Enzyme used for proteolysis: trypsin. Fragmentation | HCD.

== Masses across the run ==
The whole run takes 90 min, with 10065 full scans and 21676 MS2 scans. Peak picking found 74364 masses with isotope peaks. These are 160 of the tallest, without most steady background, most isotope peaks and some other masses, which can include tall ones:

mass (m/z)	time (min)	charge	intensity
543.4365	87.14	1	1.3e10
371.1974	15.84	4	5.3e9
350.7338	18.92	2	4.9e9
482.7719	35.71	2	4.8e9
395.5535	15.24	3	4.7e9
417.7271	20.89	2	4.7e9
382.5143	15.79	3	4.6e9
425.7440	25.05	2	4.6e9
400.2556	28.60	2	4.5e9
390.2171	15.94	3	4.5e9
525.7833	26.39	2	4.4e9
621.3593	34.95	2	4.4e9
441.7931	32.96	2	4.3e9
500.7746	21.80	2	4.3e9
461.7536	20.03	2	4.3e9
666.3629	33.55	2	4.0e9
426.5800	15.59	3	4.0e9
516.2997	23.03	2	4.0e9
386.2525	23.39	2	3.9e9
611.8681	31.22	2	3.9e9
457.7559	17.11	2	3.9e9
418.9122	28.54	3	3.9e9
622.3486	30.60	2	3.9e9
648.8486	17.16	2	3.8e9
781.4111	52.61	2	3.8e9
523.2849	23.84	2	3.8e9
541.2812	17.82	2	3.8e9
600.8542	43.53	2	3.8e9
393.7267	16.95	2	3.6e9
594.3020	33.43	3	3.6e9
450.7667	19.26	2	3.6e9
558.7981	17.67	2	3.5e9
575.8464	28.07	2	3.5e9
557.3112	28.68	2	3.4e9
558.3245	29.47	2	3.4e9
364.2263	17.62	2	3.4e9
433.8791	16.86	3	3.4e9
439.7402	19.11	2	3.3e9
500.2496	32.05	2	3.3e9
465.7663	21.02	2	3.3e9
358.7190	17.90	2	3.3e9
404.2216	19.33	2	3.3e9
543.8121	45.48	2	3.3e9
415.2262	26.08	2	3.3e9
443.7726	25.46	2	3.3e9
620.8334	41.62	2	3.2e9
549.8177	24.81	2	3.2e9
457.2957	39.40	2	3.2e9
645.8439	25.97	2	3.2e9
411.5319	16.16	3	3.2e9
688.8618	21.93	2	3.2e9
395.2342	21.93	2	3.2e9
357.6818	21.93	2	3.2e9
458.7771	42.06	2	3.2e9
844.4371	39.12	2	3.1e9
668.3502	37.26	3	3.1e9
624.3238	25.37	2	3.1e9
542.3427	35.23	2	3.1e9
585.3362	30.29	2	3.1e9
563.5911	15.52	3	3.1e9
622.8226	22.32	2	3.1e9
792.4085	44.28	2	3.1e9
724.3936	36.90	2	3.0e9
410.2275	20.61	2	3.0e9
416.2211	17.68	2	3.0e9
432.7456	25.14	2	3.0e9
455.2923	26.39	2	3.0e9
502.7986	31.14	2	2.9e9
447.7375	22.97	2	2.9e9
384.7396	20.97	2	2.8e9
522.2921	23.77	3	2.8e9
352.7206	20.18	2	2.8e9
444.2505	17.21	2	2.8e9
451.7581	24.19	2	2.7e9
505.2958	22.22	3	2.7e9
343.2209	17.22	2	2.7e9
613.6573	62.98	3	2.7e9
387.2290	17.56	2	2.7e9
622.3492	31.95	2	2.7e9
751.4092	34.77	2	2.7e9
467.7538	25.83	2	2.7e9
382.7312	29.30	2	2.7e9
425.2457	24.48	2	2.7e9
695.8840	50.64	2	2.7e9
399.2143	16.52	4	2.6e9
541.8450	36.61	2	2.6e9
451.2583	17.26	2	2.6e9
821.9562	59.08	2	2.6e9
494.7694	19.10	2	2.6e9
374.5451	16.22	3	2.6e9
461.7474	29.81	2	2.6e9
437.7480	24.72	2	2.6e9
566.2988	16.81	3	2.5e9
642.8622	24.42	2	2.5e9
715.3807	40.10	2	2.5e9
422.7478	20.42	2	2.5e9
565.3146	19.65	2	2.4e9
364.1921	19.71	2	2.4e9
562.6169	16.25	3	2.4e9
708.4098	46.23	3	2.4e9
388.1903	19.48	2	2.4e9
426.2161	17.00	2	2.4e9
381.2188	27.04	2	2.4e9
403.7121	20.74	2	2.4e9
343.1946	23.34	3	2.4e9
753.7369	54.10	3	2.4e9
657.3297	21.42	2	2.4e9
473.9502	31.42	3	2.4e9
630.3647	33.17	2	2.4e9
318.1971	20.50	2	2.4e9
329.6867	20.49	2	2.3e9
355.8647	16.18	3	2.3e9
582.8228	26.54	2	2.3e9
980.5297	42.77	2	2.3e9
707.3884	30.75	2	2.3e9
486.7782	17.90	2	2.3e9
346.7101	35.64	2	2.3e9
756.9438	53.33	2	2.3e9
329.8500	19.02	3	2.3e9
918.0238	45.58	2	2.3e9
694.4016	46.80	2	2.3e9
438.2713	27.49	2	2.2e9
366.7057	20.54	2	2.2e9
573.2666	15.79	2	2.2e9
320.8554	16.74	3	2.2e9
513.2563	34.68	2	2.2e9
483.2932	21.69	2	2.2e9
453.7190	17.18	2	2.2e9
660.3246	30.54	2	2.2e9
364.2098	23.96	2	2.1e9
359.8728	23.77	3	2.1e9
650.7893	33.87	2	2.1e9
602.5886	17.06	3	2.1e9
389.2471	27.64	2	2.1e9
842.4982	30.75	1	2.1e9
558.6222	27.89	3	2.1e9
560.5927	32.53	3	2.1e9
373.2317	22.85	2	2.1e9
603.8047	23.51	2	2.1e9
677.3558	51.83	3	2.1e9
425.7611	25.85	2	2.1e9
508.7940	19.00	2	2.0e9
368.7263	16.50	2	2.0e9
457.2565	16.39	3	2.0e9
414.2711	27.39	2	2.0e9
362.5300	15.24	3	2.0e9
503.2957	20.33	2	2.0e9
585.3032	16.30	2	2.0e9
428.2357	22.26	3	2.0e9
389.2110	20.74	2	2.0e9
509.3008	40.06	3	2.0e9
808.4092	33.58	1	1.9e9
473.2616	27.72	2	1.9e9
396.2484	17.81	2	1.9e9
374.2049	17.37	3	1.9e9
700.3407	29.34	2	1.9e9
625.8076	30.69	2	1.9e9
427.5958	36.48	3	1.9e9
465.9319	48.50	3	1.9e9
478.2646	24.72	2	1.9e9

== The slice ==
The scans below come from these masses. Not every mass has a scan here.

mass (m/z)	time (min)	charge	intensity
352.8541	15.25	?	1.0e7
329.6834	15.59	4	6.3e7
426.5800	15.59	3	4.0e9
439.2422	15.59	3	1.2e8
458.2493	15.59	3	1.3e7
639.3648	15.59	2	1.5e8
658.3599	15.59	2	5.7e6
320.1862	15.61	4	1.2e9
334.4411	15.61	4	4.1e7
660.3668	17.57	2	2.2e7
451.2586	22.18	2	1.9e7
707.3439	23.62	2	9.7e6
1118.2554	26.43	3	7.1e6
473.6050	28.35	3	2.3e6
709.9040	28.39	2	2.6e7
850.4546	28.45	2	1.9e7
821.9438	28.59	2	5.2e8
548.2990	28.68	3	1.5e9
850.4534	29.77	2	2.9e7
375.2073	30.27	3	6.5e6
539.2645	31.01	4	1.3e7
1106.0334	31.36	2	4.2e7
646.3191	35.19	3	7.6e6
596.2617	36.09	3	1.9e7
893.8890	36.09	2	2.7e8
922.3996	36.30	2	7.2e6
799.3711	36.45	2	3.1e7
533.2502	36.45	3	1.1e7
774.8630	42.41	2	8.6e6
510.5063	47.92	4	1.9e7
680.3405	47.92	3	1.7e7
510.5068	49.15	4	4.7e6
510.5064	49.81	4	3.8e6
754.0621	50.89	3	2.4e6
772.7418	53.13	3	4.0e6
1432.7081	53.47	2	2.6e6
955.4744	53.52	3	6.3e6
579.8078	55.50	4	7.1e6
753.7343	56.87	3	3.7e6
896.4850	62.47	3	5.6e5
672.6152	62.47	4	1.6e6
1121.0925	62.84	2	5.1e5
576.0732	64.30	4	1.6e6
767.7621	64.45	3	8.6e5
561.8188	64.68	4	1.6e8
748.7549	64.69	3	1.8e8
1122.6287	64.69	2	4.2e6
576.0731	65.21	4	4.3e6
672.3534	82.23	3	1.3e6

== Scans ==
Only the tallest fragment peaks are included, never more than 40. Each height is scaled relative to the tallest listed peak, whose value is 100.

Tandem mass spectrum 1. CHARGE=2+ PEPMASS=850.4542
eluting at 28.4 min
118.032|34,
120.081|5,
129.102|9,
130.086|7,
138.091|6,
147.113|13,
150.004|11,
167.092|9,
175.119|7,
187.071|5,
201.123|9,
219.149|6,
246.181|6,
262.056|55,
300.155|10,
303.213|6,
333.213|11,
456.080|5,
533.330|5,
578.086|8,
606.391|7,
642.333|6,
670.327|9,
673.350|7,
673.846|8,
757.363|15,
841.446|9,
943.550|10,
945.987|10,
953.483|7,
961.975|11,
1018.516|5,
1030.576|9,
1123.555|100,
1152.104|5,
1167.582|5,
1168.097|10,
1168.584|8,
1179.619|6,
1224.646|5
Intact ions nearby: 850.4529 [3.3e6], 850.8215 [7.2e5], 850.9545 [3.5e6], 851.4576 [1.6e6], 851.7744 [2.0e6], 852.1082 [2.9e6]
Hits:
1) VFQTH[Carbamidomethyl]SPVVDSISVK: likely
2) [Carbamidomethyl]-VFQTHSPVVDSISVK: unlikely
Fragment assignments (first sequence): immonium F 120.081 | y1-H2O 129.102 | y1-NH3 130.086 | y1 147.113 | a2 219.149 | y2 246.181 | y3 333.213 | y5 533.330 | a5 642.333 | b5 670.327 | b6 757.363 | parent-H2O^2+ 841.446 | y9 943.550 | b8 953.483 | y10 1030.576 | b10 1167.582 | y11 1224.646

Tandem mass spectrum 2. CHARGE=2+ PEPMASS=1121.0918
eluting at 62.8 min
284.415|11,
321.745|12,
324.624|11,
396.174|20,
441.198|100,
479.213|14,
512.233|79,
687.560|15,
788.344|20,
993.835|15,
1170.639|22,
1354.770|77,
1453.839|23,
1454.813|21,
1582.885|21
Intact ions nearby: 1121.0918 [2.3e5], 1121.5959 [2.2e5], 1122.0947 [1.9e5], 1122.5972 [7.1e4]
Hits:
1) SE[Dehydrated]LEAFEVALENVRPTVEVK: unlikely
2) SELE[Dehydrated]AFEVALENVRPTVEVK: unlikely
3) S[Dehydrated]ELEAFEVALENVRPTVEVK: unlikely
Fragment assignments (first sequence): b4 441.198 | b5 512.233 | b7 788.344 | y10 1170.639 | y12 1354.770 | y13 1453.839 | y14 1582.885

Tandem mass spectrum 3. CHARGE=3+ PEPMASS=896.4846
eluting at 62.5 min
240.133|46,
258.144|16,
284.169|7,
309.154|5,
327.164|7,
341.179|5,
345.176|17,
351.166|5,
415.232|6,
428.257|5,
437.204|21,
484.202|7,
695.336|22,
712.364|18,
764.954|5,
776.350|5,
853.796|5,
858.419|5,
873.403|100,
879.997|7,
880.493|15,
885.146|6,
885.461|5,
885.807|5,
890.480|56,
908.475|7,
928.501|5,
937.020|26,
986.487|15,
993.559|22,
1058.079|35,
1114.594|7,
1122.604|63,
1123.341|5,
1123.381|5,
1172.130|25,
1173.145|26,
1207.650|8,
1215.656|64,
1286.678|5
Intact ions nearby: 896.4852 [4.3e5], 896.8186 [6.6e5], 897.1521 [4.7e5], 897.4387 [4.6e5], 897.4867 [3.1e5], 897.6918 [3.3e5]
Hits:
1) EKSVEELNTELLNLLREQFNLR: probable
Fragment assignments: b2-H2O 240.133 | b2 258.144 | b3-H2O 327.164 | b3 345.176 | y12^2+ 764.954 | y14^2+ 879.997 | parent-H2O^3+ 890.480 | y15-NH3^2+ 928.501 | y15^2+ 937.020 | y16^2+ 993.559 | y17^2+ 1058.079 | y18^2+ 1122.604 | y19^2+ 1172.130 | y20^2+ 1215.656

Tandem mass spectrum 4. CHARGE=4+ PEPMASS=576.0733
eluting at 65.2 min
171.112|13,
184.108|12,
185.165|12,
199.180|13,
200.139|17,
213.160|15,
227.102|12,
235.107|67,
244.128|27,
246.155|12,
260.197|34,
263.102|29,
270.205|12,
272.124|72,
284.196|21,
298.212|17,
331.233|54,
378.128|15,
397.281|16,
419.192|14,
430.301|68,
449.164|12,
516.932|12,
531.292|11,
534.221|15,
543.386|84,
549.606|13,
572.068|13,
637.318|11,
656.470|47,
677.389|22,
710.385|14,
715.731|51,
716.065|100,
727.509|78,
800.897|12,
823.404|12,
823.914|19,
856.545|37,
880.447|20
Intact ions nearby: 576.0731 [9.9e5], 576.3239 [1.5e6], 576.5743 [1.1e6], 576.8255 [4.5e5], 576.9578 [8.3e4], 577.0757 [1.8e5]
Hits:
1) [Carbamidomethyl]-VDFDADKLKENLEALLVALK: likely
2) VD[Carbamidomethyl]FDADKLKENLEALLVALK: unlikely
Fragment assignments (first sequence): internal VA 171.112 | internal LV-CO 185.165 | internal LV 213.160 | internal DF-CO 235.107 | a2 244.128 | y2 260.197 | internal DF 263.102 | b2 272.124 | internal LVA 284.196 | internal ALL 298.212 | y3 331.233 | internal DFD 378.128 | internal ALLV 397.281 | b3 419.192 | y4 430.301 | internal DFDA 449.164 | b4 534.221 | y5 543.386 | y6 656.470 | y18^3+ 677.389 | y19^3+ 715.731 | y19^3+ isotope 716.065 | y7 727.509 | b14^2+ 823.404 | y8 856.545

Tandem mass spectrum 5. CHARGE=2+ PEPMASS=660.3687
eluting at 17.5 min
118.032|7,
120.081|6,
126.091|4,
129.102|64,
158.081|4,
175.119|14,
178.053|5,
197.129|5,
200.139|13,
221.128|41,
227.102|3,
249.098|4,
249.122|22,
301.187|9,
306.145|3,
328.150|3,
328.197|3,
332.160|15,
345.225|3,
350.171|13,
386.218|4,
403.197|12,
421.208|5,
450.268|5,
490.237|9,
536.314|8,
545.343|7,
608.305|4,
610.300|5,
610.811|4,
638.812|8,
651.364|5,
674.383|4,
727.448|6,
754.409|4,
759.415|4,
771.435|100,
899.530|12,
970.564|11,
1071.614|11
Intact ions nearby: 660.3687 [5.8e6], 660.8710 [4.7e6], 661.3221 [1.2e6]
Hits:
1) TFTAKPETVK[Acetyl]R: probable
Fragment assignments: immonium F 120.081 | immonium K(ac)-NH3 126.091 | y1 175.119 | internal AK 200.139 | a2 221.128 | internal PE 227.102 | b2 249.122 | internal TAK 301.187 | internal PET 328.150 | y2-NH3 328.197 | b3-H2O 332.160 | y2 345.225 | b3 350.171 | y6^2+ 386.218 | b4-H2O 403.197 | b4 421.208 | y7^2+ 450.268 | y9^2+ 536.314 | y4 545.343 | parent-H2O^2+ 651.364 | y5 674.383 | y6-NH3 754.409 | y6 771.435 | y7 899.530 | y8 970.564 | y9 1071.614

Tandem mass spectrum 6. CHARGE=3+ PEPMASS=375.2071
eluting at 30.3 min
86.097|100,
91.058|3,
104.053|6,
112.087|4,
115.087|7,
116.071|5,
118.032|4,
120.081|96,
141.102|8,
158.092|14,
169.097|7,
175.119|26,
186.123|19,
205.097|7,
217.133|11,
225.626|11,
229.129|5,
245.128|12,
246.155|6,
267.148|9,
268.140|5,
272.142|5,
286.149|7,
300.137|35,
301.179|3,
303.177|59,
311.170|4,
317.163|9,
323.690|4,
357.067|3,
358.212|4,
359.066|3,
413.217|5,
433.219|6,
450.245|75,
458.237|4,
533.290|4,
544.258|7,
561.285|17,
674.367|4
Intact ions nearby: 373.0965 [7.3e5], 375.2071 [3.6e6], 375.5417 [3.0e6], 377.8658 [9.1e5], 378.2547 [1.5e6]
Hits:
1) [Carbamidomethyl]-MKPFIFGAR: possible
2) MK[Carbamidomethyl]PFIFGAR: unlikely
3) M[Carbamidomethyl]KPFIFGAR: unlikely
Fragment assignments (first sequence): immonium L/I 86.097 | immonium M 104.053 | immonium R-NH3 112.087 | immonium F 120.081 | y1-NH3 158.092 | y1 175.119 | internal FG 205.097 | internal PF-CO 217.133 | y4^2+ 225.626 | y2-NH3 229.129 | internal PF 245.128 | y2 246.155 | b4-H2O^2+ 272.142 | y3-NH3 286.149 | b2-NH3 300.137 | y3 303.177 | b2 317.163 | internal PFI 358.212 | y4-NH3 433.219 | y4 450.245 | a4 533.290 | b4-NH3 544.258 | b4 561.285 | b5 674.367

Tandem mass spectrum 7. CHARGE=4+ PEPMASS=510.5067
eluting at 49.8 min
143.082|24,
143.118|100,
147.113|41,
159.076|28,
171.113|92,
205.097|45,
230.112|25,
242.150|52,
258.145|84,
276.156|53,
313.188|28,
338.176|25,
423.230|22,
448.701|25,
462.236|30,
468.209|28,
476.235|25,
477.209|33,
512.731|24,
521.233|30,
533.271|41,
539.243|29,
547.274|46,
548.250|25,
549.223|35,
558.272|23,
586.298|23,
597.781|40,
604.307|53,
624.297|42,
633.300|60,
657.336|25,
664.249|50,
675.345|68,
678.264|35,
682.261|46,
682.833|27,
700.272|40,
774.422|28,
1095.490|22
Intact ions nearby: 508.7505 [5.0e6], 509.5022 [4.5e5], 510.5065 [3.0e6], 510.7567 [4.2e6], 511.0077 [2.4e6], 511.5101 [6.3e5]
Hits: unassigned

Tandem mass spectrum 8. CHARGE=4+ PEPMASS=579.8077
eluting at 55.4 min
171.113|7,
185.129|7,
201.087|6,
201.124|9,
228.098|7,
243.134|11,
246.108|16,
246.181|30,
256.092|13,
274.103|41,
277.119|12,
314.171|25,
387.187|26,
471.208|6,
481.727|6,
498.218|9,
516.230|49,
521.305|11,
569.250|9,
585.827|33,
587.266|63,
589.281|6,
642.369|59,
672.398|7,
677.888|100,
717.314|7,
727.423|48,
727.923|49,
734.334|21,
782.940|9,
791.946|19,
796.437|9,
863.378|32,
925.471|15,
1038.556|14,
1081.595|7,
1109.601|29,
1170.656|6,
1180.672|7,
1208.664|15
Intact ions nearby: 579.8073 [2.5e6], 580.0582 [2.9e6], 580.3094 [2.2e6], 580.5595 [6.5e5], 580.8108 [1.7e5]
Hits:
1) [Carbamidomethyl]-SELEAFEVALENVRPTVEVK: likely
2) SE[Carbamidomethyl]LEAFEVALENVRPTVEVK: unlikely
Fragment assignments (first sequence): internal VA 171.113 | internal AL 185.129 | internal EA 201.087 | internal TV 201.124 | internal EL 243.134 | a2 246.108 | y2 246.181 | b2-H2O 256.092 | b2 274.103 | internal FE 277.119 | internal LEA 314.171 | b3 387.187 | b4-H2O 498.218 | b4 516.230 | y9^2+ 521.305 | y10^2+ 585.827 | b5 587.266 | y11^2+ 642.369 | y6 672.398 | y12^2+ 677.888 | y13^2+ 727.423 | y13^2+ isotope 727.923 | b6 734.334 | y14-H2O^2+ 782.940 | y14^2+ 791.946 | b7 863.378 | y10 1170.656

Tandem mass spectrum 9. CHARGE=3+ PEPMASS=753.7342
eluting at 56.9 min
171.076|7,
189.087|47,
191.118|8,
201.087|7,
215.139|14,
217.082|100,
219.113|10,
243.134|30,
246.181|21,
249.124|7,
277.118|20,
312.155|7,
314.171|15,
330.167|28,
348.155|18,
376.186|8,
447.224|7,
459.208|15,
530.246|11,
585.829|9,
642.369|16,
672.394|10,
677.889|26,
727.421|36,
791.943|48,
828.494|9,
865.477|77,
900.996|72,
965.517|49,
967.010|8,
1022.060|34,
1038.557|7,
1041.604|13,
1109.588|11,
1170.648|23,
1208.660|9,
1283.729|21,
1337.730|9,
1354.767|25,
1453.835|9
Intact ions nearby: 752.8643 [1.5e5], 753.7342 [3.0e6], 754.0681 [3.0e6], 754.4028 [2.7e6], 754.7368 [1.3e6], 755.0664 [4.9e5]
Hits:
1) SELEAFEVALENVRPTVEVK: confident
Fragment assignments: a2 189.087 | internal AF-CO 191.118 | internal EA 201.087 | internal EL-CO 215.139 | b2 217.082 | internal AF 219.113 | internal EL 243.134 | y2 246.181 | internal FE-CO 249.124 | internal FE 277.118 | b3-H2O 312.155 | internal LEA 314.171 | b3 330.167 | internal EAF 348.155 | internal FEV 376.186 | internal AFEV 447.224 | b4 459.208 | b5 530.246 | y10^2+ 585.829 | y11^2+ 642.369 | y6 672.394 | y12^2+ 677.889 | y13^2+ 727.421 | y14^2+ 791.943 | y7 828.494 | y15^2+ 865.477 | y16^2+ 900.996 | y17^2+ 965.517 | y18^2+ 1022.060 | y9 1041.604 | y10 1170.648 | y11 1283.729 | y12-NH3 1337.730 | y12 1354.767 | y13 1453.835

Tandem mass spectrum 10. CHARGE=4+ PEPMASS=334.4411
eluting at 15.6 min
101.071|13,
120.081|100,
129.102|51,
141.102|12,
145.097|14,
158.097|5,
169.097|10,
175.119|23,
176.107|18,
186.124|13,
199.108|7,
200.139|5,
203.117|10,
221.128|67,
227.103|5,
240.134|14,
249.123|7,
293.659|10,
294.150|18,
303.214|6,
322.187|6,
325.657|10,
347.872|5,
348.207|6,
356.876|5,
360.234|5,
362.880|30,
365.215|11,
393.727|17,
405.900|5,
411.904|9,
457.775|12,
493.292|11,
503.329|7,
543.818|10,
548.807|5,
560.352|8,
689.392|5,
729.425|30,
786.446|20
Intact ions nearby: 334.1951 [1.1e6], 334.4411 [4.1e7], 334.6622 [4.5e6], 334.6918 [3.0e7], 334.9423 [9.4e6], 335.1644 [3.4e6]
Hits:
1) TFTAKPETVK[Carbamidomethyl]R: possible
2) TFTAKPE[Carbamidomethyl]TVKR: unlikely
Fragment assignments (first sequence): immonium F 120.081 | y1 175.119 | internal PE-CO 199.108 | internal AK 200.139 | a2 221.128 | internal PE 227.103 | b2 249.123 | y2 360.234 | y9^3+ 362.880 | y6^2+ 393.727 | y10^3+ 411.904 | y7^2+ 457.775 | y8^2+ 493.292 | y9^2+ 543.818 | y4 560.352 | y5 689.392 | y6 786.446

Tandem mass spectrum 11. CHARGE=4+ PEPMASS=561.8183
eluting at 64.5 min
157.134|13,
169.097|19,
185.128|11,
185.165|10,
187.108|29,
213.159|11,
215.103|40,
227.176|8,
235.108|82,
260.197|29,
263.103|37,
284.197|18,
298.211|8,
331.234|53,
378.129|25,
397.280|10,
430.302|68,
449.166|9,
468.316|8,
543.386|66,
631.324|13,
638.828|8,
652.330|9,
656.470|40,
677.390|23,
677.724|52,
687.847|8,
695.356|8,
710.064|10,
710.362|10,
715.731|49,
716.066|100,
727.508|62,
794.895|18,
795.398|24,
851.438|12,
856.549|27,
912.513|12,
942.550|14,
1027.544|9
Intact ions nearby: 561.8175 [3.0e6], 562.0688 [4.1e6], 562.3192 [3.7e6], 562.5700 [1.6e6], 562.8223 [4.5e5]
Hits:
1) VDFDADKLKENLEALLVALK: probable
Fragment assignments: internal AL-CO 157.134 | internal AL 185.128 | internal LV-CO 185.165 | a2 187.108 | internal LV 213.159 | b2 215.103 | internal LL 227.176 | internal DF-CO 235.108 | y2 260.197 | internal DF 263.103 | internal LVA 284.197 | internal ALL 298.211 | y3 331.234 | internal DFD 378.129 | internal ALLV 397.280 | y4 430.302 | internal DFDA 449.166 | y5 543.386 | y6 656.470 | y18^3+ 677.390 | y18^3+ isotope 677.724 | y19^3+ 715.731 | y19^3+ isotope 716.066 | y7 727.508 | b14^2+ 794.895 | b14^2+ isotope 795.398 | b15^2+ 851.438 | y8 856.549

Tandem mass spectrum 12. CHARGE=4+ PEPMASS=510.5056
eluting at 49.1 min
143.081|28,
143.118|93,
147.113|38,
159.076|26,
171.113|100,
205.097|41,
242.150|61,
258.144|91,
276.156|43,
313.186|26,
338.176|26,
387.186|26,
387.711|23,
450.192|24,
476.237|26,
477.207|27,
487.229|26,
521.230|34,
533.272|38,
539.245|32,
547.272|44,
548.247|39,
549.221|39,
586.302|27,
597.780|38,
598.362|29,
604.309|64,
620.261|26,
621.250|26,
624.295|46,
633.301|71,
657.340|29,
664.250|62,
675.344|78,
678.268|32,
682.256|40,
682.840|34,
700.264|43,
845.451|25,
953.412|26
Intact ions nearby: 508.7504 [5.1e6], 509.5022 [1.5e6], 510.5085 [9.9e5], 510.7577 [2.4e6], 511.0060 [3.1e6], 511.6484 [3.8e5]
Hits:
1) FGVSAAAAVAVAAGPVEAAEEK and an aluminium ion in place of three protons (+23.958 Da), position not fixed by the fragments: probable
Fragment assignments: internal AA 143.081 | internal AV-CO 143.118 | y1 147.113 | internal SA 159.076 | internal AV 171.113 | b2 205.097 | internal AAV 242.150 | y2-H2O 258.144 | y2 276.156 | internal AAAV 313.186 | y3-H2O 387.186 | y4 476.237 | y9^2+ 477.207 | b6 533.272 | y11-H2O^2+ 539.245 | y5 547.272 | y11^2+ 548.247 | b7-H2O 586.302 | y12^2+ 597.780 | b7 604.309 | internal PVE[Cation:Al]AAE 621.250 | y13-H2O^2+ 624.295 | y13^2+ 633.301 | b8-H2O 657.340 | b8 675.344 | y6-H2O 682.256 | y14^2+ 682.840 | y6 700.264 | b10 845.451 | y9 953.412

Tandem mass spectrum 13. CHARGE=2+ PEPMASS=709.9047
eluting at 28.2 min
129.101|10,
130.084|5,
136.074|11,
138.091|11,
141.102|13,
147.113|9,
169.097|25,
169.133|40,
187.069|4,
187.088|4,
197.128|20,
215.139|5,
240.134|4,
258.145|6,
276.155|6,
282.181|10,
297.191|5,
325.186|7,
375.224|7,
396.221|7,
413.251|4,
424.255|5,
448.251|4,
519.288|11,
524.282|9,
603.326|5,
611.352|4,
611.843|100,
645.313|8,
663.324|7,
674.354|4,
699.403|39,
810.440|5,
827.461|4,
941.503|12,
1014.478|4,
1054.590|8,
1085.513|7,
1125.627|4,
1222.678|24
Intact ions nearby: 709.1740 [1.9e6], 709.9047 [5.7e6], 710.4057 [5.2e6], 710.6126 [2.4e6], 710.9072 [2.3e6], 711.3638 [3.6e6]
Hits:
1) PVPALNQPGGIVEK: confident
Fragment assignments: y1-H2O 129.101 | y1-NH3 130.084 | internal PA-CO 141.102 | y1 147.113 | internal PA 169.097 | a2 169.133 | b2 197.128 | y2-H2O 258.145 | y2 276.155 | internal PAL 282.181 | internal PGGI 325.186 | y3 375.224 | internal PALN 396.221 | internal PGGIV 424.255 | y10-NH3^2+ 519.288 | internal PALNQ 524.282 | y12-NH3^2+ 603.326 | y12^2+ 611.843 | y7 699.403 | y8-NH3 810.440 | y8 827.461 | y9 941.503 | y10 1054.590 | y11 1125.627 | y12 1222.678

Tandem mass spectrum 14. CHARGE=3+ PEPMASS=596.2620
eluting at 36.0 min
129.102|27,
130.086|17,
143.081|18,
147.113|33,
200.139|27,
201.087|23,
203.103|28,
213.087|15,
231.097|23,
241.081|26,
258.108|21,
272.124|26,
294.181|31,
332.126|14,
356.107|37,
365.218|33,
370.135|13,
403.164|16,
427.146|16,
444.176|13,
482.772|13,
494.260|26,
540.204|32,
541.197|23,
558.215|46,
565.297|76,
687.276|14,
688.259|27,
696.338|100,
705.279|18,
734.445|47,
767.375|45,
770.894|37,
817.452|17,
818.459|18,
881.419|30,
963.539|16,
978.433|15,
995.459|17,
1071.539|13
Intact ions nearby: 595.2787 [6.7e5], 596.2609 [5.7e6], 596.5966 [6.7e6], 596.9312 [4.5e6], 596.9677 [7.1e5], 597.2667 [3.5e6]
Hits:
1) QEDANFSNNAMAEAFK: confident
Fragment assignments: y1-H2O 129.102 | y1-NH3 130.086 | y1 147.113 | internal AE 201.087 | b2-NH3 241.081 | b2 258.108 | internal AEA 272.124 | y2 294.181 | internal MAE 332.126 | b3-NH3 356.107 | y3 365.218 | internal AMAE 403.164 | b4-NH3 427.146 | b4 444.176 | y4 494.260 | b5-H2O 540.204 | b5 558.215 | y5 565.297 | b6-H2O 687.276 | b6-NH3 688.259 | y6 696.338 | b6 705.279 | y7 767.375 | y8 881.419 | y9-NH3 978.433 | y9 995.459

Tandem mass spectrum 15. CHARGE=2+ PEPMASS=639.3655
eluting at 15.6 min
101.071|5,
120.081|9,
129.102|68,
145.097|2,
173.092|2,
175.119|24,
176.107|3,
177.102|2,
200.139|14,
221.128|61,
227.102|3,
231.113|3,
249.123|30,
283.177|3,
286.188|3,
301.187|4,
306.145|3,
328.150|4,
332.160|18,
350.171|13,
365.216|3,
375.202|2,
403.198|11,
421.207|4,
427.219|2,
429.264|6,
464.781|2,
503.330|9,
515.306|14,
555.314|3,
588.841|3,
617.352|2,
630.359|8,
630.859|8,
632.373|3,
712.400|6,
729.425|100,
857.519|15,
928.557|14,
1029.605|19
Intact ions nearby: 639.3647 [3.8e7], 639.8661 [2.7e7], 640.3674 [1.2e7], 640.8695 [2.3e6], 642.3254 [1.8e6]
Against scan 5, this peptide measures about 42.01 Da lighter. The peaks in common include that scan's b2, b3, b4 and y1. Shifted by that mass, divided by the ion's charge: scan 5's y4 to 503.330, y5 to 632.373, y6 to 729.425, y6^2+ to 365.216, y7 to 857.519.
Hits:
1) TFTAKPETVKR: confident
Fragment assignments: immonium F 120.081 | internal TA-CO 145.097 | internal TA 173.092 | y1 175.119 | internal AK 200.139 | a2 221.128 | internal PE 227.102 | b2-H2O 231.113 | b2 249.123 | internal TAK-H2O 283.177 | y2-NH3 286.188 | internal TAK 301.187 | internal PET 328.150 | b3-H2O 332.160 | b3 350.171 | y6^2+ 365.216 | b4-H2O 403.198 | b4 421.207 | internal PETV 427.219 | y7^2+ 429.264 | y8^2+ 464.781 | y4 503.330 | y9^2+ 515.306 | internal PETVK 555.314 | y10^2+ 588.841 | parent-H2O^2+ 630.359 | parent-H2O^2+ isotope 630.859 | y5 632.373 | y6-NH3 712.400 | y6 729.425 | y7 857.519 | y8 928.557 | y9 1029.605

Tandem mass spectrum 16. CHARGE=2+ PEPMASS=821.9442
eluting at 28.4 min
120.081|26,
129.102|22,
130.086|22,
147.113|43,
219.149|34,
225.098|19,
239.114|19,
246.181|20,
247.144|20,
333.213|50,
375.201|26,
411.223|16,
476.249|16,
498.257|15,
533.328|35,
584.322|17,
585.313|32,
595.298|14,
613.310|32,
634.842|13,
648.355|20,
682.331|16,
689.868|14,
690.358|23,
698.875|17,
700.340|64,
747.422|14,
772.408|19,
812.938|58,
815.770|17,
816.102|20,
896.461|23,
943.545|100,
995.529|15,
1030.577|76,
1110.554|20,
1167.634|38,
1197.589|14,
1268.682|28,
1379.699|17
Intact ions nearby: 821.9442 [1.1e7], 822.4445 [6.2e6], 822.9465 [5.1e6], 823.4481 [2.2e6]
Hits:
1) VFQTHSPVVDSISVK: confident
Fragment assignments: immonium F 120.081 | y1-H2O 129.102 | y1-NH3 130.086 | y1 147.113 | a2 219.149 | internal HS 225.098 | internal TH 239.114 | y2 246.181 | b2 247.144 | y3 333.213 | b3 375.201 | internal PVVD 411.223 | b4 476.249 | internal PVVDS 498.257 | y5 533.328 | y11^2+ 584.322 | a5 585.313 | b5-H2O 595.298 | b5 613.310 | y12^2+ 634.842 | y6 648.355 | b6-H2O 682.331 | y13-H2O^2+ 689.868 | y13^2+ 698.875 | b6 700.340 | y7 747.422 | y14^2+ 772.408 | parent-H2O^2+ 812.938 | b8 896.461 | y9 943.545 | b9 995.529 | y10 1030.577 | b10 1110.554 | y11 1167.634 | b11 1197.589 | y12 1268.682 | b13-H2O 1379.699

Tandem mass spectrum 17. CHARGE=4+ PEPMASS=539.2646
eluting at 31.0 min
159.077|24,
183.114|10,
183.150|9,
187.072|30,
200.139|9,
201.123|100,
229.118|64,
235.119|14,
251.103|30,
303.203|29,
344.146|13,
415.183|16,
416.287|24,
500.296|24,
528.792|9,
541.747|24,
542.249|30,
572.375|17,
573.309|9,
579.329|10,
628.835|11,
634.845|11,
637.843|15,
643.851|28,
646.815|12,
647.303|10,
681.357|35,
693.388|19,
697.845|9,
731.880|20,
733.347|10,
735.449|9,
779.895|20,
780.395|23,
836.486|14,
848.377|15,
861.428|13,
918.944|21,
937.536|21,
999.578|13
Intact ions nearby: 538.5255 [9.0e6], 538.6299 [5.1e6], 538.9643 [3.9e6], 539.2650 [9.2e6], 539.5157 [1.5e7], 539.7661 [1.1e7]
Hits:
1) ADIDYNTSEAHTTYGVIGVK: likely
2) ADIDYNTSEAHTTYGVLGVK: unlikely
Fragment assignments (first sequence): a2 159.077 | b2 187.072 | internal DI-CO 201.123 | internal DI 229.118 | y3 303.203 | internal DID 344.146 | b4 415.183 | y4 416.287 | y10-H2O^2+ 528.792 | y6 572.375 | y12-H2O^2+ 628.835 | y12^2+ 637.843 | y13^2+ 681.357 | y14^2+ 731.880 | y15-H2O^2+ 779.895 | y15-NH3^2+ 780.395 | y8 836.486 | y16-H2O^2+ 861.428 | y17-H2O^2+ 918.944 | y9 937.536

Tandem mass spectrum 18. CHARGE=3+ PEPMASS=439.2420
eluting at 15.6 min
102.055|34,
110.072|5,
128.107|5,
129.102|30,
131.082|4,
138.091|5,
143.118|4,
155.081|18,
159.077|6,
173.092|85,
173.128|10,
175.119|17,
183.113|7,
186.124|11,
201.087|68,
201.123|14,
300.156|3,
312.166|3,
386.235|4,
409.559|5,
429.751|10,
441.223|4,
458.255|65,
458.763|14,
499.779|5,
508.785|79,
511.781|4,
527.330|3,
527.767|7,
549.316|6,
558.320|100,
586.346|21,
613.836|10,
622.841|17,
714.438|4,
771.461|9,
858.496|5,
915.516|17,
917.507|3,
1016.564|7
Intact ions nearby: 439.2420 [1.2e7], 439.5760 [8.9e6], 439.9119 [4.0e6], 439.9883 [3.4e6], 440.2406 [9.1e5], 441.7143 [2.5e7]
Hits:
1) AEVTGSGKKPWR: confident
Fragment assignments: immonium E 102.055 | internal TG-CO 131.082 | internal TG 159.077 | a2 173.092 | internal VT-CO 173.128 | y1 175.119 | internal VT-H2O 183.113 | internal GK 186.124 | b2 201.087 | internal VT 201.123 | b3 300.156 | y6^2+ 386.235 | y7^2+ 429.751 | y3-NH3 441.223 | y3 458.255 | y9-H2O^2+ 499.779 | y9^2+ 508.785 | y10-H2O^2+ 549.316 | y10^2+ 558.320 | y4 586.346 | y11-H2O^2+ 613.836 | y11^2+ 622.841 | y5 714.438 | y6 771.461 | y7 858.496 | y8 915.516 | y9 1016.564

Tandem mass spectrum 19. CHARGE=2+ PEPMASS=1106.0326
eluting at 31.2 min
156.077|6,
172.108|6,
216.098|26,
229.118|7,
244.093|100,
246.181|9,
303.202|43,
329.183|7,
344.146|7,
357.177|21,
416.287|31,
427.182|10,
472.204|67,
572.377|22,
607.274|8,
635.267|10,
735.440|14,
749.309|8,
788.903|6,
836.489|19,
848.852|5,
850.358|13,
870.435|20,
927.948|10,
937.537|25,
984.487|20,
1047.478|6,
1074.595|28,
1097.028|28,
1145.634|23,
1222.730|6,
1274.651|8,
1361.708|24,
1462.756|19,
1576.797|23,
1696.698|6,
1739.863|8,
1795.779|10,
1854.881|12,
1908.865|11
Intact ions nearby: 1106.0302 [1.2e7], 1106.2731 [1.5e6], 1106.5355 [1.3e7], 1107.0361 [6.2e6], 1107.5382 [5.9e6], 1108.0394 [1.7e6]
Hits:
1) [Carbamidomethyl]-ADIDYNTSEAHTTYGVIGVK: unlikely
2) [Carbamidomethyl]-ADIDYNTSEAHTTYGVLGVK: unlikely
3) AD[Carbamidomethyl]IDYNTSEAHTTYGVIGVK: unlikely
Fragment assignments (first sequence): a2 216.098 | internal DI 229.118 | b2 244.093 | y2 246.181 | y3 303.202 | a3 329.183 | internal DID 344.146 | b3 357.177 | y4 416.287 | b4 472.204 | y6 572.377 | a5 607.274 | b5 635.267 | y7 735.440 | b6 749.309 | y15^2+ 788.903 | y8 836.489 | b15^2+ 848.852 | b7 850.358 | y16^2+ 870.435 | y17^2+ 927.948 | y9 937.537 | y18^2+ 984.487 | y10 1074.595 | parent-H2O^2+ 1097.028 | y11 1145.634 | y13 1361.708 | y14 1462.756 | y15 1576.797 | b15 1696.698 | y16 1739.863 | b16 1795.779 | y17 1854.881 | b17 1908.865

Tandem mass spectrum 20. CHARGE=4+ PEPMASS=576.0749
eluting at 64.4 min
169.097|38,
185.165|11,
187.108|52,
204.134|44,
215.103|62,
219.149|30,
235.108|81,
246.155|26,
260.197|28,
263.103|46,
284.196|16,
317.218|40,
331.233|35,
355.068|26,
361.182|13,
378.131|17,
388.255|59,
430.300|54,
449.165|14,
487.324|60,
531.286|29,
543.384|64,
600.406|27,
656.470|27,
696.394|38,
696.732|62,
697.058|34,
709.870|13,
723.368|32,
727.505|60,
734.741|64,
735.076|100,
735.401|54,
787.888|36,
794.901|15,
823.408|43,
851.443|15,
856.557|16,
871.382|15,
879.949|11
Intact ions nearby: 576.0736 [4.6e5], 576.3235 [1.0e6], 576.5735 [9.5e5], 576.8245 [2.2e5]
Hits:
1) VDFDADK[Carbamidomethyl]LKENLEALLVALK: unlikely
2) VDFDADKLK[Carbamidomethyl]ENLEALLVALK: unlikely
3) VDFDADKLKE[Carbamidomethyl]NLEALLVALK: unlikely
4) VDFDAD[Carbamidomethyl]KLKENLEALLVALK: unlikely
Fragment assignments (first sequence): a2 187.108 | b2 215.103 | internal DF-CO 235.108 | y2 260.197 | internal DF 263.103 | internal LVA 284.196 | y3 331.233 | internal DFD 378.131 | y4 430.300 | internal DFDA 449.165 | y5 543.384 | y6 656.470 | y18^3+ 696.394 | y18^3+ isotope 696.732 | b12^2+ 723.368 | y7 727.505 | y19^3+ 734.741 | y19^3+ isotope 735.076 | b13^2+ 787.888 | b14^2+ 823.408 | y8 856.557 | b15^2+ 879.949

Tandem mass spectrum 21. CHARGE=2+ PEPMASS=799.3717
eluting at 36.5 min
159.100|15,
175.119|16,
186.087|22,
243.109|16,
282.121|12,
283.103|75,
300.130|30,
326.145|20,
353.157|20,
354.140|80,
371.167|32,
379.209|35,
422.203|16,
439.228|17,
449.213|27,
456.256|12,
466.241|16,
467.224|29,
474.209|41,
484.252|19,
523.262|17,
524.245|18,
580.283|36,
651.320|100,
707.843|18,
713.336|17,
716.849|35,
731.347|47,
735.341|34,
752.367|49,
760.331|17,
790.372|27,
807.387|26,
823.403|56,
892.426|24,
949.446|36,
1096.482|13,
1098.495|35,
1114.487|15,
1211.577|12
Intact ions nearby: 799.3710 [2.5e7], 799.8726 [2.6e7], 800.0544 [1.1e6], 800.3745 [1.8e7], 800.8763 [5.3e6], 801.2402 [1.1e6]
Hits:
1) QGNALGW[Dioxidation]ATSGGSGFR: probable
Fragment assignments: y1 175.119 | b2 186.087 | internal GNA 243.109 | b3-H2O 282.121 | b3-NH3 283.103 | b3 300.130 | b4-H2O 353.157 | b4-NH3 354.140 | b4 371.167 | y3 379.209 | y4-NH3 449.213 | a5 456.256 | y4 466.241 | b5-NH3 467.224 | b5 484.252 | y5 523.262 | b6-NH3 524.245 | y6 580.283 | y15^2+ 735.341 | parent-H2O^2+ 790.372 | y11-H2O 1096.482 | y11 1114.487

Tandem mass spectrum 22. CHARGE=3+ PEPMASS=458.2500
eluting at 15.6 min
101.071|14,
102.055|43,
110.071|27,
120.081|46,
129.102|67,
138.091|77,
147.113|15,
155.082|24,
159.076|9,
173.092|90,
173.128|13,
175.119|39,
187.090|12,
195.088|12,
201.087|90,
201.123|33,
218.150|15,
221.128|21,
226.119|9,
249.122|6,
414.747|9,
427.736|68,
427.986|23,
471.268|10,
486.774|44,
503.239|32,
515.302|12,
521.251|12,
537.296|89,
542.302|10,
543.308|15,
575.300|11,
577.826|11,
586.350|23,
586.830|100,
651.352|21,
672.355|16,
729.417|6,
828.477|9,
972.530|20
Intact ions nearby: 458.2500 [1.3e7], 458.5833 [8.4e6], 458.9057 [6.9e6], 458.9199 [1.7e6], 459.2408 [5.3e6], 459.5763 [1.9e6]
Against scan 18, this peptide measures about 57.02 Da heavier. The peaks in common include scan 18's b2, y1 and y4. Moved by the same mass, divided by the ion's charge: that scan's y6 to 828.477, y6^2+ to 414.747, y8 to 972.530, y9^2+ to 537.296, y10^2+ to 586.830.
Hits:
1) AEVTGSGK[Carbamidomethyl]KPWR: likely
Fragment assignments: immonium E 102.055 | internal TG 159.076 | a2 173.092 | internal VT-CO 173.128 | y1 175.119 | b2 201.087 | internal VT 201.123 | y6^2+ 414.747 | y8^2+ 486.774 | y9^2+ 537.296 | y10-H2O^2+ 577.826 | y4 586.350 | y10^2+ 586.830 | y11^2+ 651.352 | y6 828.477 | y8 972.530

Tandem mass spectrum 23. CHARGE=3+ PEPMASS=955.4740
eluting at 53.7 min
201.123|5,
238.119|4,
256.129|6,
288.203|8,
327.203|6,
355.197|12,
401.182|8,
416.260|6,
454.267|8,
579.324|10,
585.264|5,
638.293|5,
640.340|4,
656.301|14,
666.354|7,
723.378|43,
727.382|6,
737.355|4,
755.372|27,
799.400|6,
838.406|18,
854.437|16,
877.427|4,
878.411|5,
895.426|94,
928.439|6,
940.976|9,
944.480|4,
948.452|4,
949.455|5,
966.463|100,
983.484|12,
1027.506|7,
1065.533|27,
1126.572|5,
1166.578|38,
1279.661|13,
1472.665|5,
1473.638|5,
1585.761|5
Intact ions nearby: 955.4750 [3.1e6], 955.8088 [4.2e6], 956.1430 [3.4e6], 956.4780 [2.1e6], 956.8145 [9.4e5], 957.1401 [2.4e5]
Hits:
1) VDWPSAVVEGGSSGSGLLTVAGDGSYQLR: confident
Fragment assignments: internal TV 201.123 | internal PSA-H2O 238.119 | internal PSA 256.129 | y2 288.203 | internal PSAV 355.197 | b3 401.182 | y3 416.260 | internal PSAVV 454.267 | y4 579.324 | b5 585.264 | b6-H2O 638.293 | y12^2+ 640.340 | b6 656.301 | y5 666.354 | y6 723.378 | a7 727.382 | b7-H2O 737.355 | b7 755.372 | y7 838.406 | b8 854.437 | y8 895.426 | y9-H2O 948.452 | y9 966.463 | b9 983.484 | y10 1065.533 | y11 1166.578 | y12 1279.661 | b16 1472.665 | b17 1585.761

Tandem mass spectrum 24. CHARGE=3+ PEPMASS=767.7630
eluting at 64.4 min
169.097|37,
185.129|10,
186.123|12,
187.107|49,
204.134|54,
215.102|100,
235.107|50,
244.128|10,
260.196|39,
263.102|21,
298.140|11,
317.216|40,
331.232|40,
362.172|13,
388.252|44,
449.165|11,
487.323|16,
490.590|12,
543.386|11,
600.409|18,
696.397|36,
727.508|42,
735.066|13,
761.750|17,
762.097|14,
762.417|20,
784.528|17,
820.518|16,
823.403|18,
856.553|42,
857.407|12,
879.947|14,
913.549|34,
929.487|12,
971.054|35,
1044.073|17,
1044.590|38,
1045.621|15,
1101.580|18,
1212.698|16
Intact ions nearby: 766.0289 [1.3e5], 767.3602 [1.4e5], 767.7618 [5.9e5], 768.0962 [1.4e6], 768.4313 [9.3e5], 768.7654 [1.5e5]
Hits:
1) VDFDADKLK[Carbamidomethyl]ENLEALLVALK: unlikely
2) VDFDADK[Carbamidomethyl]LKENLEALLVALK: unlikely
3) VDFDAD[Carbamidomethyl]KLKENLEALLVALK: unlikely
4) VDFD[Carbamidomethyl]ADKLKENLEALLVALK: unlikely
Fragment assignments (first sequence): internal AL 185.129 | a2 187.107 | b2 215.102 | internal DF-CO 235.107 | internal DK 244.128 | y2 260.196 | internal DF 263.102 | y3 331.232 | b3 362.172 | internal DFDA 449.165 | y5 543.386 | y18^3+ 696.397 | y7 727.508 | parent-H2O^3+ 761.750 | parent-NH3^3+ 762.097 | b14^2+ 823.403 | y8 856.553 | b15^2+ 879.947 | y18^2+ 1044.073 | y11 1212.698

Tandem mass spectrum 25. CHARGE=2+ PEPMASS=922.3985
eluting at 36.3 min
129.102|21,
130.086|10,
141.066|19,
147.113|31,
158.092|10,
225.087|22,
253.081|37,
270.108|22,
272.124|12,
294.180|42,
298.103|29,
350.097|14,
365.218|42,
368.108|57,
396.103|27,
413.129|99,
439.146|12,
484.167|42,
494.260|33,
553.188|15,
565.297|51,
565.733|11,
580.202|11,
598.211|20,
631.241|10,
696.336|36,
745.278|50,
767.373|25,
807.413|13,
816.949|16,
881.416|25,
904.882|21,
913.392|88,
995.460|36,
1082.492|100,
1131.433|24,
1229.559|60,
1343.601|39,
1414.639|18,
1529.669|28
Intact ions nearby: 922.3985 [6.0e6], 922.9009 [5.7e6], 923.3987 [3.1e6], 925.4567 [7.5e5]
Compared with scan 14, the neutral mass is about 57.02 Da heavier. The peaks in common include scan 14's y2, y3, y4, y5, y6, y7, y8 and y9.
Hits:
1) QE[Carbamidomethyl]DANFSNNAMAEAFK: likely
Fragment assignments: y1-H2O 129.102 | y1-NH3 130.086 | y1 147.113 | internal AEA 272.124 | y2 294.180 | b2-NH3 298.103 | y3 365.218 | b3-NH3 413.129 | b4-NH3 484.167 | y4 494.260 | y5 565.297 | b5-NH3 598.211 | y6 696.336 | b6-NH3 745.278 | y7 767.373 | y8 881.416 | parent-H2O^2+ 913.392 | y9 995.460 | y10 1082.492 | b10-NH3 1131.433 | y11 1229.559 | y12 1343.601 | y13 1414.639 | y14 1529.669

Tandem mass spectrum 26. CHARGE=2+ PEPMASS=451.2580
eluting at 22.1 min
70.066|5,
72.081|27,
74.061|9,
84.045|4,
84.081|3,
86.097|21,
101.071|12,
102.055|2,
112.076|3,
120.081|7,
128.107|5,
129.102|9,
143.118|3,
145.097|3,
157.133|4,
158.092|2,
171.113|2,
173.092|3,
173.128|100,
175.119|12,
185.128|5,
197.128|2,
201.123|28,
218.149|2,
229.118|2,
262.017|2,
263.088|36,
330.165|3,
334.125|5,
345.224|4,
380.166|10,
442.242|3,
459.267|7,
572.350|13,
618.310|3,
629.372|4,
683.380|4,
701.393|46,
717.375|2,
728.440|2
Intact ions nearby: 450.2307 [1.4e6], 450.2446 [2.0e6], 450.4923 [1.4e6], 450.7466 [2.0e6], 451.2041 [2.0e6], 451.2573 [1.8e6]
Hits:
1) TVELNGIR: confident
Fragment assignments: immonium V 72.081 | a1 74.061 | immonium E-H2O 84.045 | immonium L/I 86.097 | immonium E 102.055 | internal GI-CO 143.118 | y1-NH3 158.092 | internal GI 171.113 | a2 173.128 | y1 175.119 | b2 201.123 | internal VE 229.118 | b3 330.165 | y3 345.224 | y4-NH3 442.242 | y4 459.267 | y5 572.350 | y6-H2O 683.380 | y6 701.393

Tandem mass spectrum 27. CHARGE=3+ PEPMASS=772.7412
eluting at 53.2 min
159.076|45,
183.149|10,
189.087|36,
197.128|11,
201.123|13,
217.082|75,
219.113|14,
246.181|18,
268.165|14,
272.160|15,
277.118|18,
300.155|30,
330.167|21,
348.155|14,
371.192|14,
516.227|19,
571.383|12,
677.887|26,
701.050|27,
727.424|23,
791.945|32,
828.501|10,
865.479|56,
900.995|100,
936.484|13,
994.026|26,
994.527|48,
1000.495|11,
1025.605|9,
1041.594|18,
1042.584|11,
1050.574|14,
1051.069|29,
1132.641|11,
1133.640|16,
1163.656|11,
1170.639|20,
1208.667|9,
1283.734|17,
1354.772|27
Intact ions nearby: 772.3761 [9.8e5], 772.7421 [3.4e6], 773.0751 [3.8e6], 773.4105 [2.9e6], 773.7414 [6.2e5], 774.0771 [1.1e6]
Against scan 9, this peptide measures about 57.02 Da heavier. The peaks in common include that scan's y10, y11, y12, y12^2+, y13^2+, y14^2+, y15^2+ and y16^2+. Moved by the same mass, divided by the ion's charge: that scan's b4 to 516.227, y17^2+ to 994.026, y18^2+ to 1050.574.
Hits:
1) SELE[Carbamidomethyl]AFEVALENVRPTVEVK: probable
Fragment assignments: a2 189.087 | internal TV 201.123 | b2 217.082 | internal AF 219.113 | y2 246.181 | internal LE[Carbamidomethyl]-CO 272.160 | internal FE 277.118 | internal LE[Carbamidomethyl] 300.155 | b3 330.167 | internal AFE 348.155 | internal LE[Carbamidomethyl]A 371.192 | b4 516.227 | y12^2+ 677.887 | y13^2+ 727.424 | y14^2+ 791.945 | y7 828.501 | y15^2+ 865.479 | y16^2+ 900.995 | y17^2+ 994.026 | y17^2+ isotope 994.527 | y9 1041.594 | y18^2+ 1050.574 | y18^2+ isotope 1051.069 | y10 1170.639 | y11 1283.734 | y12 1354.772

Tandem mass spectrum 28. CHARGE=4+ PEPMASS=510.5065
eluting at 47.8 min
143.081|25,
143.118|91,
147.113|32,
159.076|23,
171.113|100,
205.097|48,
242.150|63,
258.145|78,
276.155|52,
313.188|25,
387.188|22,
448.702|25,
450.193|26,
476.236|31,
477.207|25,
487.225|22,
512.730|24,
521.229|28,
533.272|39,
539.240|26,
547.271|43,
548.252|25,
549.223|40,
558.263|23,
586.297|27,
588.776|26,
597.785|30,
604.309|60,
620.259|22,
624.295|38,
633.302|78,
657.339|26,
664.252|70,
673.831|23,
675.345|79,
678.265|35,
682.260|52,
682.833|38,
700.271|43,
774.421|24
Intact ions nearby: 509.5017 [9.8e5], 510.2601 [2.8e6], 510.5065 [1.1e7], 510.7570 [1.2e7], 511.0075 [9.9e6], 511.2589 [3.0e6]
Same precursor as scan 12. Shared peaks include that scan's y4, y5, y6, y9^2+, y11^2+, y12^2+, y13^2+ and y14^2+.
Hits:
1) FGVSAAAAVAVAAGPVEAAEEK + an aluminium ion in place of three protons (+23.958 Da) (site open): probable
Fragment assignments: internal AA 143.081 | internal AV-CO 143.118 | y1 147.113 | internal SA 159.076 | internal AV 171.113 | b2 205.097 | internal AAV 242.150 | y2-H2O 258.145 | y2 276.155 | internal AAAV 313.188 | y3-H2O 387.188 | y8^2+ 448.702 | y4 476.236 | y9^2+ 477.207 | y10^2+ 512.730 | b6 533.272 | y11-H2O^2+ 539.240 | y5 547.271 | y11^2+ 548.252 | b7-H2O 586.297 | y12-H2O^2+ 588.776 | y12^2+ 597.785 | b7 604.309 | y13-H2O^2+ 624.295 | y13^2+ 633.302 | b8-H2O 657.339 | y14-H2O^2+ 673.831 | b8 675.345 | y6-H2O 682.260 | y14^2+ 682.833 | y6 700.271 | b9 774.421

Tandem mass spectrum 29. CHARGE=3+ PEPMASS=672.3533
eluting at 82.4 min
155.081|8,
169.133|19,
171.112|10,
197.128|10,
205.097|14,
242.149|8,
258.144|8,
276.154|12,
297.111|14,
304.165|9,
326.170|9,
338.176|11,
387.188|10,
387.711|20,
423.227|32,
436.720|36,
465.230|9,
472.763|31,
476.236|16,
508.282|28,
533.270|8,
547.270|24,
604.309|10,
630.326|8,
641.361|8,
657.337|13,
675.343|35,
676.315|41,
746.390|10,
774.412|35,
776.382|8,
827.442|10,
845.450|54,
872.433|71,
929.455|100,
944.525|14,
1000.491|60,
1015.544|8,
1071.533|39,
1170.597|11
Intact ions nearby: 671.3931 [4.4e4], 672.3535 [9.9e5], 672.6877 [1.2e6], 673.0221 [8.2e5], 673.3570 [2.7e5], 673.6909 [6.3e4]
Compared with scan 12, the neutral mass is about 23.96 Da lighter. Recurring here: that scan's b2, b6, b7, b8, b10, y2, y4 and y5. Shifted by that mass, divided by the ion's charge: that scan's y6 to 676.315, y9 to 929.455, y9^2+ to 465.230.
Hits:
1) FGVSAAAAVAVAAGPVEAAEEK: confident
Fragment assignments: internal GP 155.081 | internal PV-CO 169.133 | internal AV 171.112 | internal PV 197.128 | b2 205.097 | internal AAV 242.149 | y2-H2O 258.144 | y2 276.154 | b3 304.165 | internal PVE 326.170 | y3-H2O 387.188 | y8^2+ 436.720 | y9^2+ 465.230 | y4 476.236 | b6 533.270 | y5 547.270 | b7 604.309 | b8-H2O 657.337 | b8 675.343 | y6 676.315 | b9 774.412 | b10-H2O 827.442 | b10 845.450 | y8 872.433 | y9 929.455 | b11 944.525 | y10 1000.491 | y11 1071.533 | y12 1170.597

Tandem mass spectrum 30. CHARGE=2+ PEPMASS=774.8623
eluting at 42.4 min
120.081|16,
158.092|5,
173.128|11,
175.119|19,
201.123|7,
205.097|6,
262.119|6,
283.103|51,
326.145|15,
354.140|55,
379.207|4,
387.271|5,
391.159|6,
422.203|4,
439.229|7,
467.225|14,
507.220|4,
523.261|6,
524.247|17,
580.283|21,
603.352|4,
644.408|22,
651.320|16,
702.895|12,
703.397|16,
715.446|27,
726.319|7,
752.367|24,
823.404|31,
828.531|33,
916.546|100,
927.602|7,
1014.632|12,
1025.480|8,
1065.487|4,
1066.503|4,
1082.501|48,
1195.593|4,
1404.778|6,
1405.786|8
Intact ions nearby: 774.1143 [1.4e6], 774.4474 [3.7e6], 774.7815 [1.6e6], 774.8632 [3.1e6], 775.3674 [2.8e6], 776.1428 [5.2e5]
Relative to scan 21, this peptide measures about 49.02 Da lighter. Shared peaks include scan 21's y1, y3, y5 and y6.
Hits:
1) [Gln->pyro-Glu]-QGNALGWATSGGSGFR: confident
Fragment assignments: immonium F 120.081 | y1-NH3 158.092 | y1 175.119 | internal GF 205.097 | b3 283.103 | a4 326.145 | b4 354.140 | y3 379.207 | a5 439.229 | b5 467.225 | b6-NH3 507.220 | y5 523.261 | b6 524.247 | y6 580.283 | y10 1025.480 | y11 1082.501 | y12 1195.593

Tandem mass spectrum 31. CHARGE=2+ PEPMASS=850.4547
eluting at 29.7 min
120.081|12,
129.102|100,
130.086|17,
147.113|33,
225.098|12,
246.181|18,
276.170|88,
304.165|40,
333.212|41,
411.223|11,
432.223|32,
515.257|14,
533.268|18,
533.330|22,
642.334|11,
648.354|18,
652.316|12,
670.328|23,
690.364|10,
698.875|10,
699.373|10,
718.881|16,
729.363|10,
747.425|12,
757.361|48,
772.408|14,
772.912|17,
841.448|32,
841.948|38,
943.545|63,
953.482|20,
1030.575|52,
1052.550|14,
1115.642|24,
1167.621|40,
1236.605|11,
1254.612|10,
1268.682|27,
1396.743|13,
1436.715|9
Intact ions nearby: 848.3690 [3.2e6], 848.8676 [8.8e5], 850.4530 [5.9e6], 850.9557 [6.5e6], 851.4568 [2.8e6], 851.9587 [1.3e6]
Against scan 16, the neutral mass is about 57.02 Da heavier. Shared peaks include scan 16's y5, y6, y7, y9, y10, y12, y13^2+ and y14^2+. Shifted by that mass: that scan's b2 to 304.165, b3 to 432.223, b4 to 533.268, b5 to 670.328, b6 to 757.361.
Hits:
1) [Carbamidomethyl]-VFQTHSPVVDSISVK: likely
Fragment assignments: immonium F 120.081 | a1 129.102 | y1-NH3 130.086 | y1 147.113 | internal HS 225.098 | y2 246.181 | a2 276.170 | b2 304.165 | y3 333.212 | internal PVVD 411.223 | b3 432.223 | b4-H2O 515.257 | b4 533.268 | y5 533.330 | a5 642.334 | y6 648.354 | b5-H2O 652.316 | b5 670.328 | y13-NH3^2+ 690.364 | y13^2+ 698.875 | y13^2+ isotope 699.373 | a6 729.363 | y7 747.425 | b6 757.361 | y14^2+ 772.408 | y14^2+ isotope 772.912 | parent-H2O^2+ 841.448 | parent-H2O^2+ isotope 841.948 | y9 943.545 | b8 953.482 | y10 1030.575 | b9 1052.550 | b11-H2O 1236.605 | b11 1254.612 | y12 1268.682 | y13 1396.743 | b13-H2O 1436.715

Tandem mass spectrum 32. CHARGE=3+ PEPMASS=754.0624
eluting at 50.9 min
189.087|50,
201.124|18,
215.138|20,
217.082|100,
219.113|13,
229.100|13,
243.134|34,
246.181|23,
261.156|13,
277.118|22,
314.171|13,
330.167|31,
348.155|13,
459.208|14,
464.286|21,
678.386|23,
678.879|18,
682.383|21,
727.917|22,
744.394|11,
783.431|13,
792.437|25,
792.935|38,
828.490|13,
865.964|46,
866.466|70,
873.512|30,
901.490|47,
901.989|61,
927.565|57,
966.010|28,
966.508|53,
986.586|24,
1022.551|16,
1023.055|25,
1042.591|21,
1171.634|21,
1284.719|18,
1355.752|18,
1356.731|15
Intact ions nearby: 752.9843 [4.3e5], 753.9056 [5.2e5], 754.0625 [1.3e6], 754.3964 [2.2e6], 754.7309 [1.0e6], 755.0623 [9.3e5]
Against scan 9, this peptide measures about 0.98 Da heavier. The peaks in common include scan 9's b2, b3, b4, y2 and y7. Moved by the same mass, divided by the ion's charge: scan 9's y9 to 1042.591, y10 to 1171.634, y11 to 1284.719, y12 to 1355.752, y12^2+ to 678.386.
Hits:
1) SELEAFEVALEN[Deamidated]VRPTVEVK: confident
Fragment assignments: a2 189.087 | internal TV 201.124 | internal EL-CO 215.138 | b2 217.082 | internal AF 219.113 | internal EL 243.134 | y2 246.181 | internal FE 277.118 | internal LEA 314.171 | b3 330.167 | internal EAF 348.155 | b4 459.208 | y8^2+ 464.286 | y12^2+ 678.386 | y13^2+ 727.917 | y14-H2O^2+ 783.431 | y14^2+ 792.437 | y14^2+ isotope 792.935 | y7 828.490 | y15^2+ 865.964 | y15^2+ isotope 866.466 | y16^2+ 901.490 | y16^2+ isotope 901.989 | y8 927.565 | y17^2+ 966.010 | y17^2+ isotope 966.508 | y18^2+ 1022.551 | y18^2+ isotope 1023.055 | y9 1042.591 | y10 1171.634 | y11 1284.719 | y12 1355.752

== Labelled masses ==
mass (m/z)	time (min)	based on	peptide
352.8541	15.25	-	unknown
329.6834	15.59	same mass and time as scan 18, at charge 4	AEVTGSGKKPWR
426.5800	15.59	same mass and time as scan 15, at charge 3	TFTAKPETVKR
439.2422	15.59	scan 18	AEVTGSGKKPWR
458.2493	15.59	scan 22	AEVTGSGK[Carbamidomethyl]KPWR (uncertain)
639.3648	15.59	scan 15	TFTAKPETVKR
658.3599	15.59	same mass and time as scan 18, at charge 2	AEVTGSGKKPWR
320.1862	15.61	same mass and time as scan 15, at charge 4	TFTAKPETVKR
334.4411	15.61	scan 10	TFTAKPETVK[Carbamidomethyl]R (only a guess)
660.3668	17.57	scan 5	TFTAKPETVK[Acetyl]R
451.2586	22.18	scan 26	TVELNGIR
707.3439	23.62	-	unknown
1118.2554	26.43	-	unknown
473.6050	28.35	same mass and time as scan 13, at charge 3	PVPALNQPGGIVEK
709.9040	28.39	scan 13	PVPALNQPGGIVEK
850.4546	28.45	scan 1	VFQTH[Carbamidomethyl]SPVVDSISVK (site uncertain)
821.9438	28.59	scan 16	VFQTHSPVVDSISVK
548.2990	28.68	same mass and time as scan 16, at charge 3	VFQTHSPVVDSISVK
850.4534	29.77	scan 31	[Carbamidomethyl]-VFQTHSPVVDSISVK (uncertain)
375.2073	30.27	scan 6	[Carbamidomethyl]-MKPFIFGAR (only a guess)
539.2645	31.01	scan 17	ADIDYNTSEAHTTYGVIGVK (I or L uncertain)
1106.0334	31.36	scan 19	[Carbamidomethyl]-ADIDYNTSEAHTTYGVIGVK (only a guess)
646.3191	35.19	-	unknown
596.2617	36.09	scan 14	QEDANFSNNAMAEAFK
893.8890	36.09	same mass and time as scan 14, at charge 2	QEDANFSNNAMAEAFK
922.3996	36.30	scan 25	QE[Carbamidomethyl]DANFSNNAMAEAFK (uncertain)
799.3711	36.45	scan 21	QGNALGW[Dioxidation]ATSGGSGFR
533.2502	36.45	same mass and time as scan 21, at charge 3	QGNALGW[Dioxidation]ATSGGSGFR
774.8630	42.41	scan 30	[Gln->pyro-Glu]-QGNALGWATSGGSGFR
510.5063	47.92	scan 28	FGVSAAAAVAVAAGPVEAAEEK with an aluminium ion in place of three protons (+23.958 Da) (unlocalised)
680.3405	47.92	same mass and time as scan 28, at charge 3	FGVSAAAAVAVAAGPVEAAEEK plus an aluminium ion in place of three protons (+23.958 Da), site not determined
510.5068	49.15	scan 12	FGVSAAAAVAVAAGPVEAAEEK plus an aluminium ion in place of three protons (+23.958 Da), site not determined
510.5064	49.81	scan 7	unknown
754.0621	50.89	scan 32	SELEAFEVALEN[Deamidated]VRPTVEVK
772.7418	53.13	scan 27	SELE[Carbamidomethyl]AFEVALENVRPTVEVK
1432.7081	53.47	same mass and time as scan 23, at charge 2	VDWPSAVVEGGSSGSGLLTVAGDGSYQLR
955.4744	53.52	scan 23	VDWPSAVVEGGSSGSGLLTVAGDGSYQLR
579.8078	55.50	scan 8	[Carbamidomethyl]-SELEAFEVALENVRPTVEVK (uncertain)
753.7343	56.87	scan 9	SELEAFEVALENVRPTVEVK
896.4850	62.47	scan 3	EKSVEELNTELLNLLREQFNLR
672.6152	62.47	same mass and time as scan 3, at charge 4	EKSVEELNTELLNLLREQFNLR
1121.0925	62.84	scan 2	SE[Dehydrated]LEAFEVALENVRPTVEVK (only a guess)
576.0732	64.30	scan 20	VDFDADK[Carbamidomethyl]LKENLEALLVALK (only a guess)
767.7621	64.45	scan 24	VDFDADKLK[Carbamidomethyl]ENLEALLVALK (only a guess)
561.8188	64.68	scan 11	VDFDADKLKENLEALLVALK
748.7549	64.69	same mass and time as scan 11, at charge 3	VDFDADKLKENLEALLVALK
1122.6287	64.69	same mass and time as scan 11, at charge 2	VDFDADKLKENLEALLVALK
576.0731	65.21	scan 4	[Carbamidomethyl]-VDFDADKLKENLEALLVALK (site uncertain)
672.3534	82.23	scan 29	FGVSAAAAVAVAAGPVEAAEEK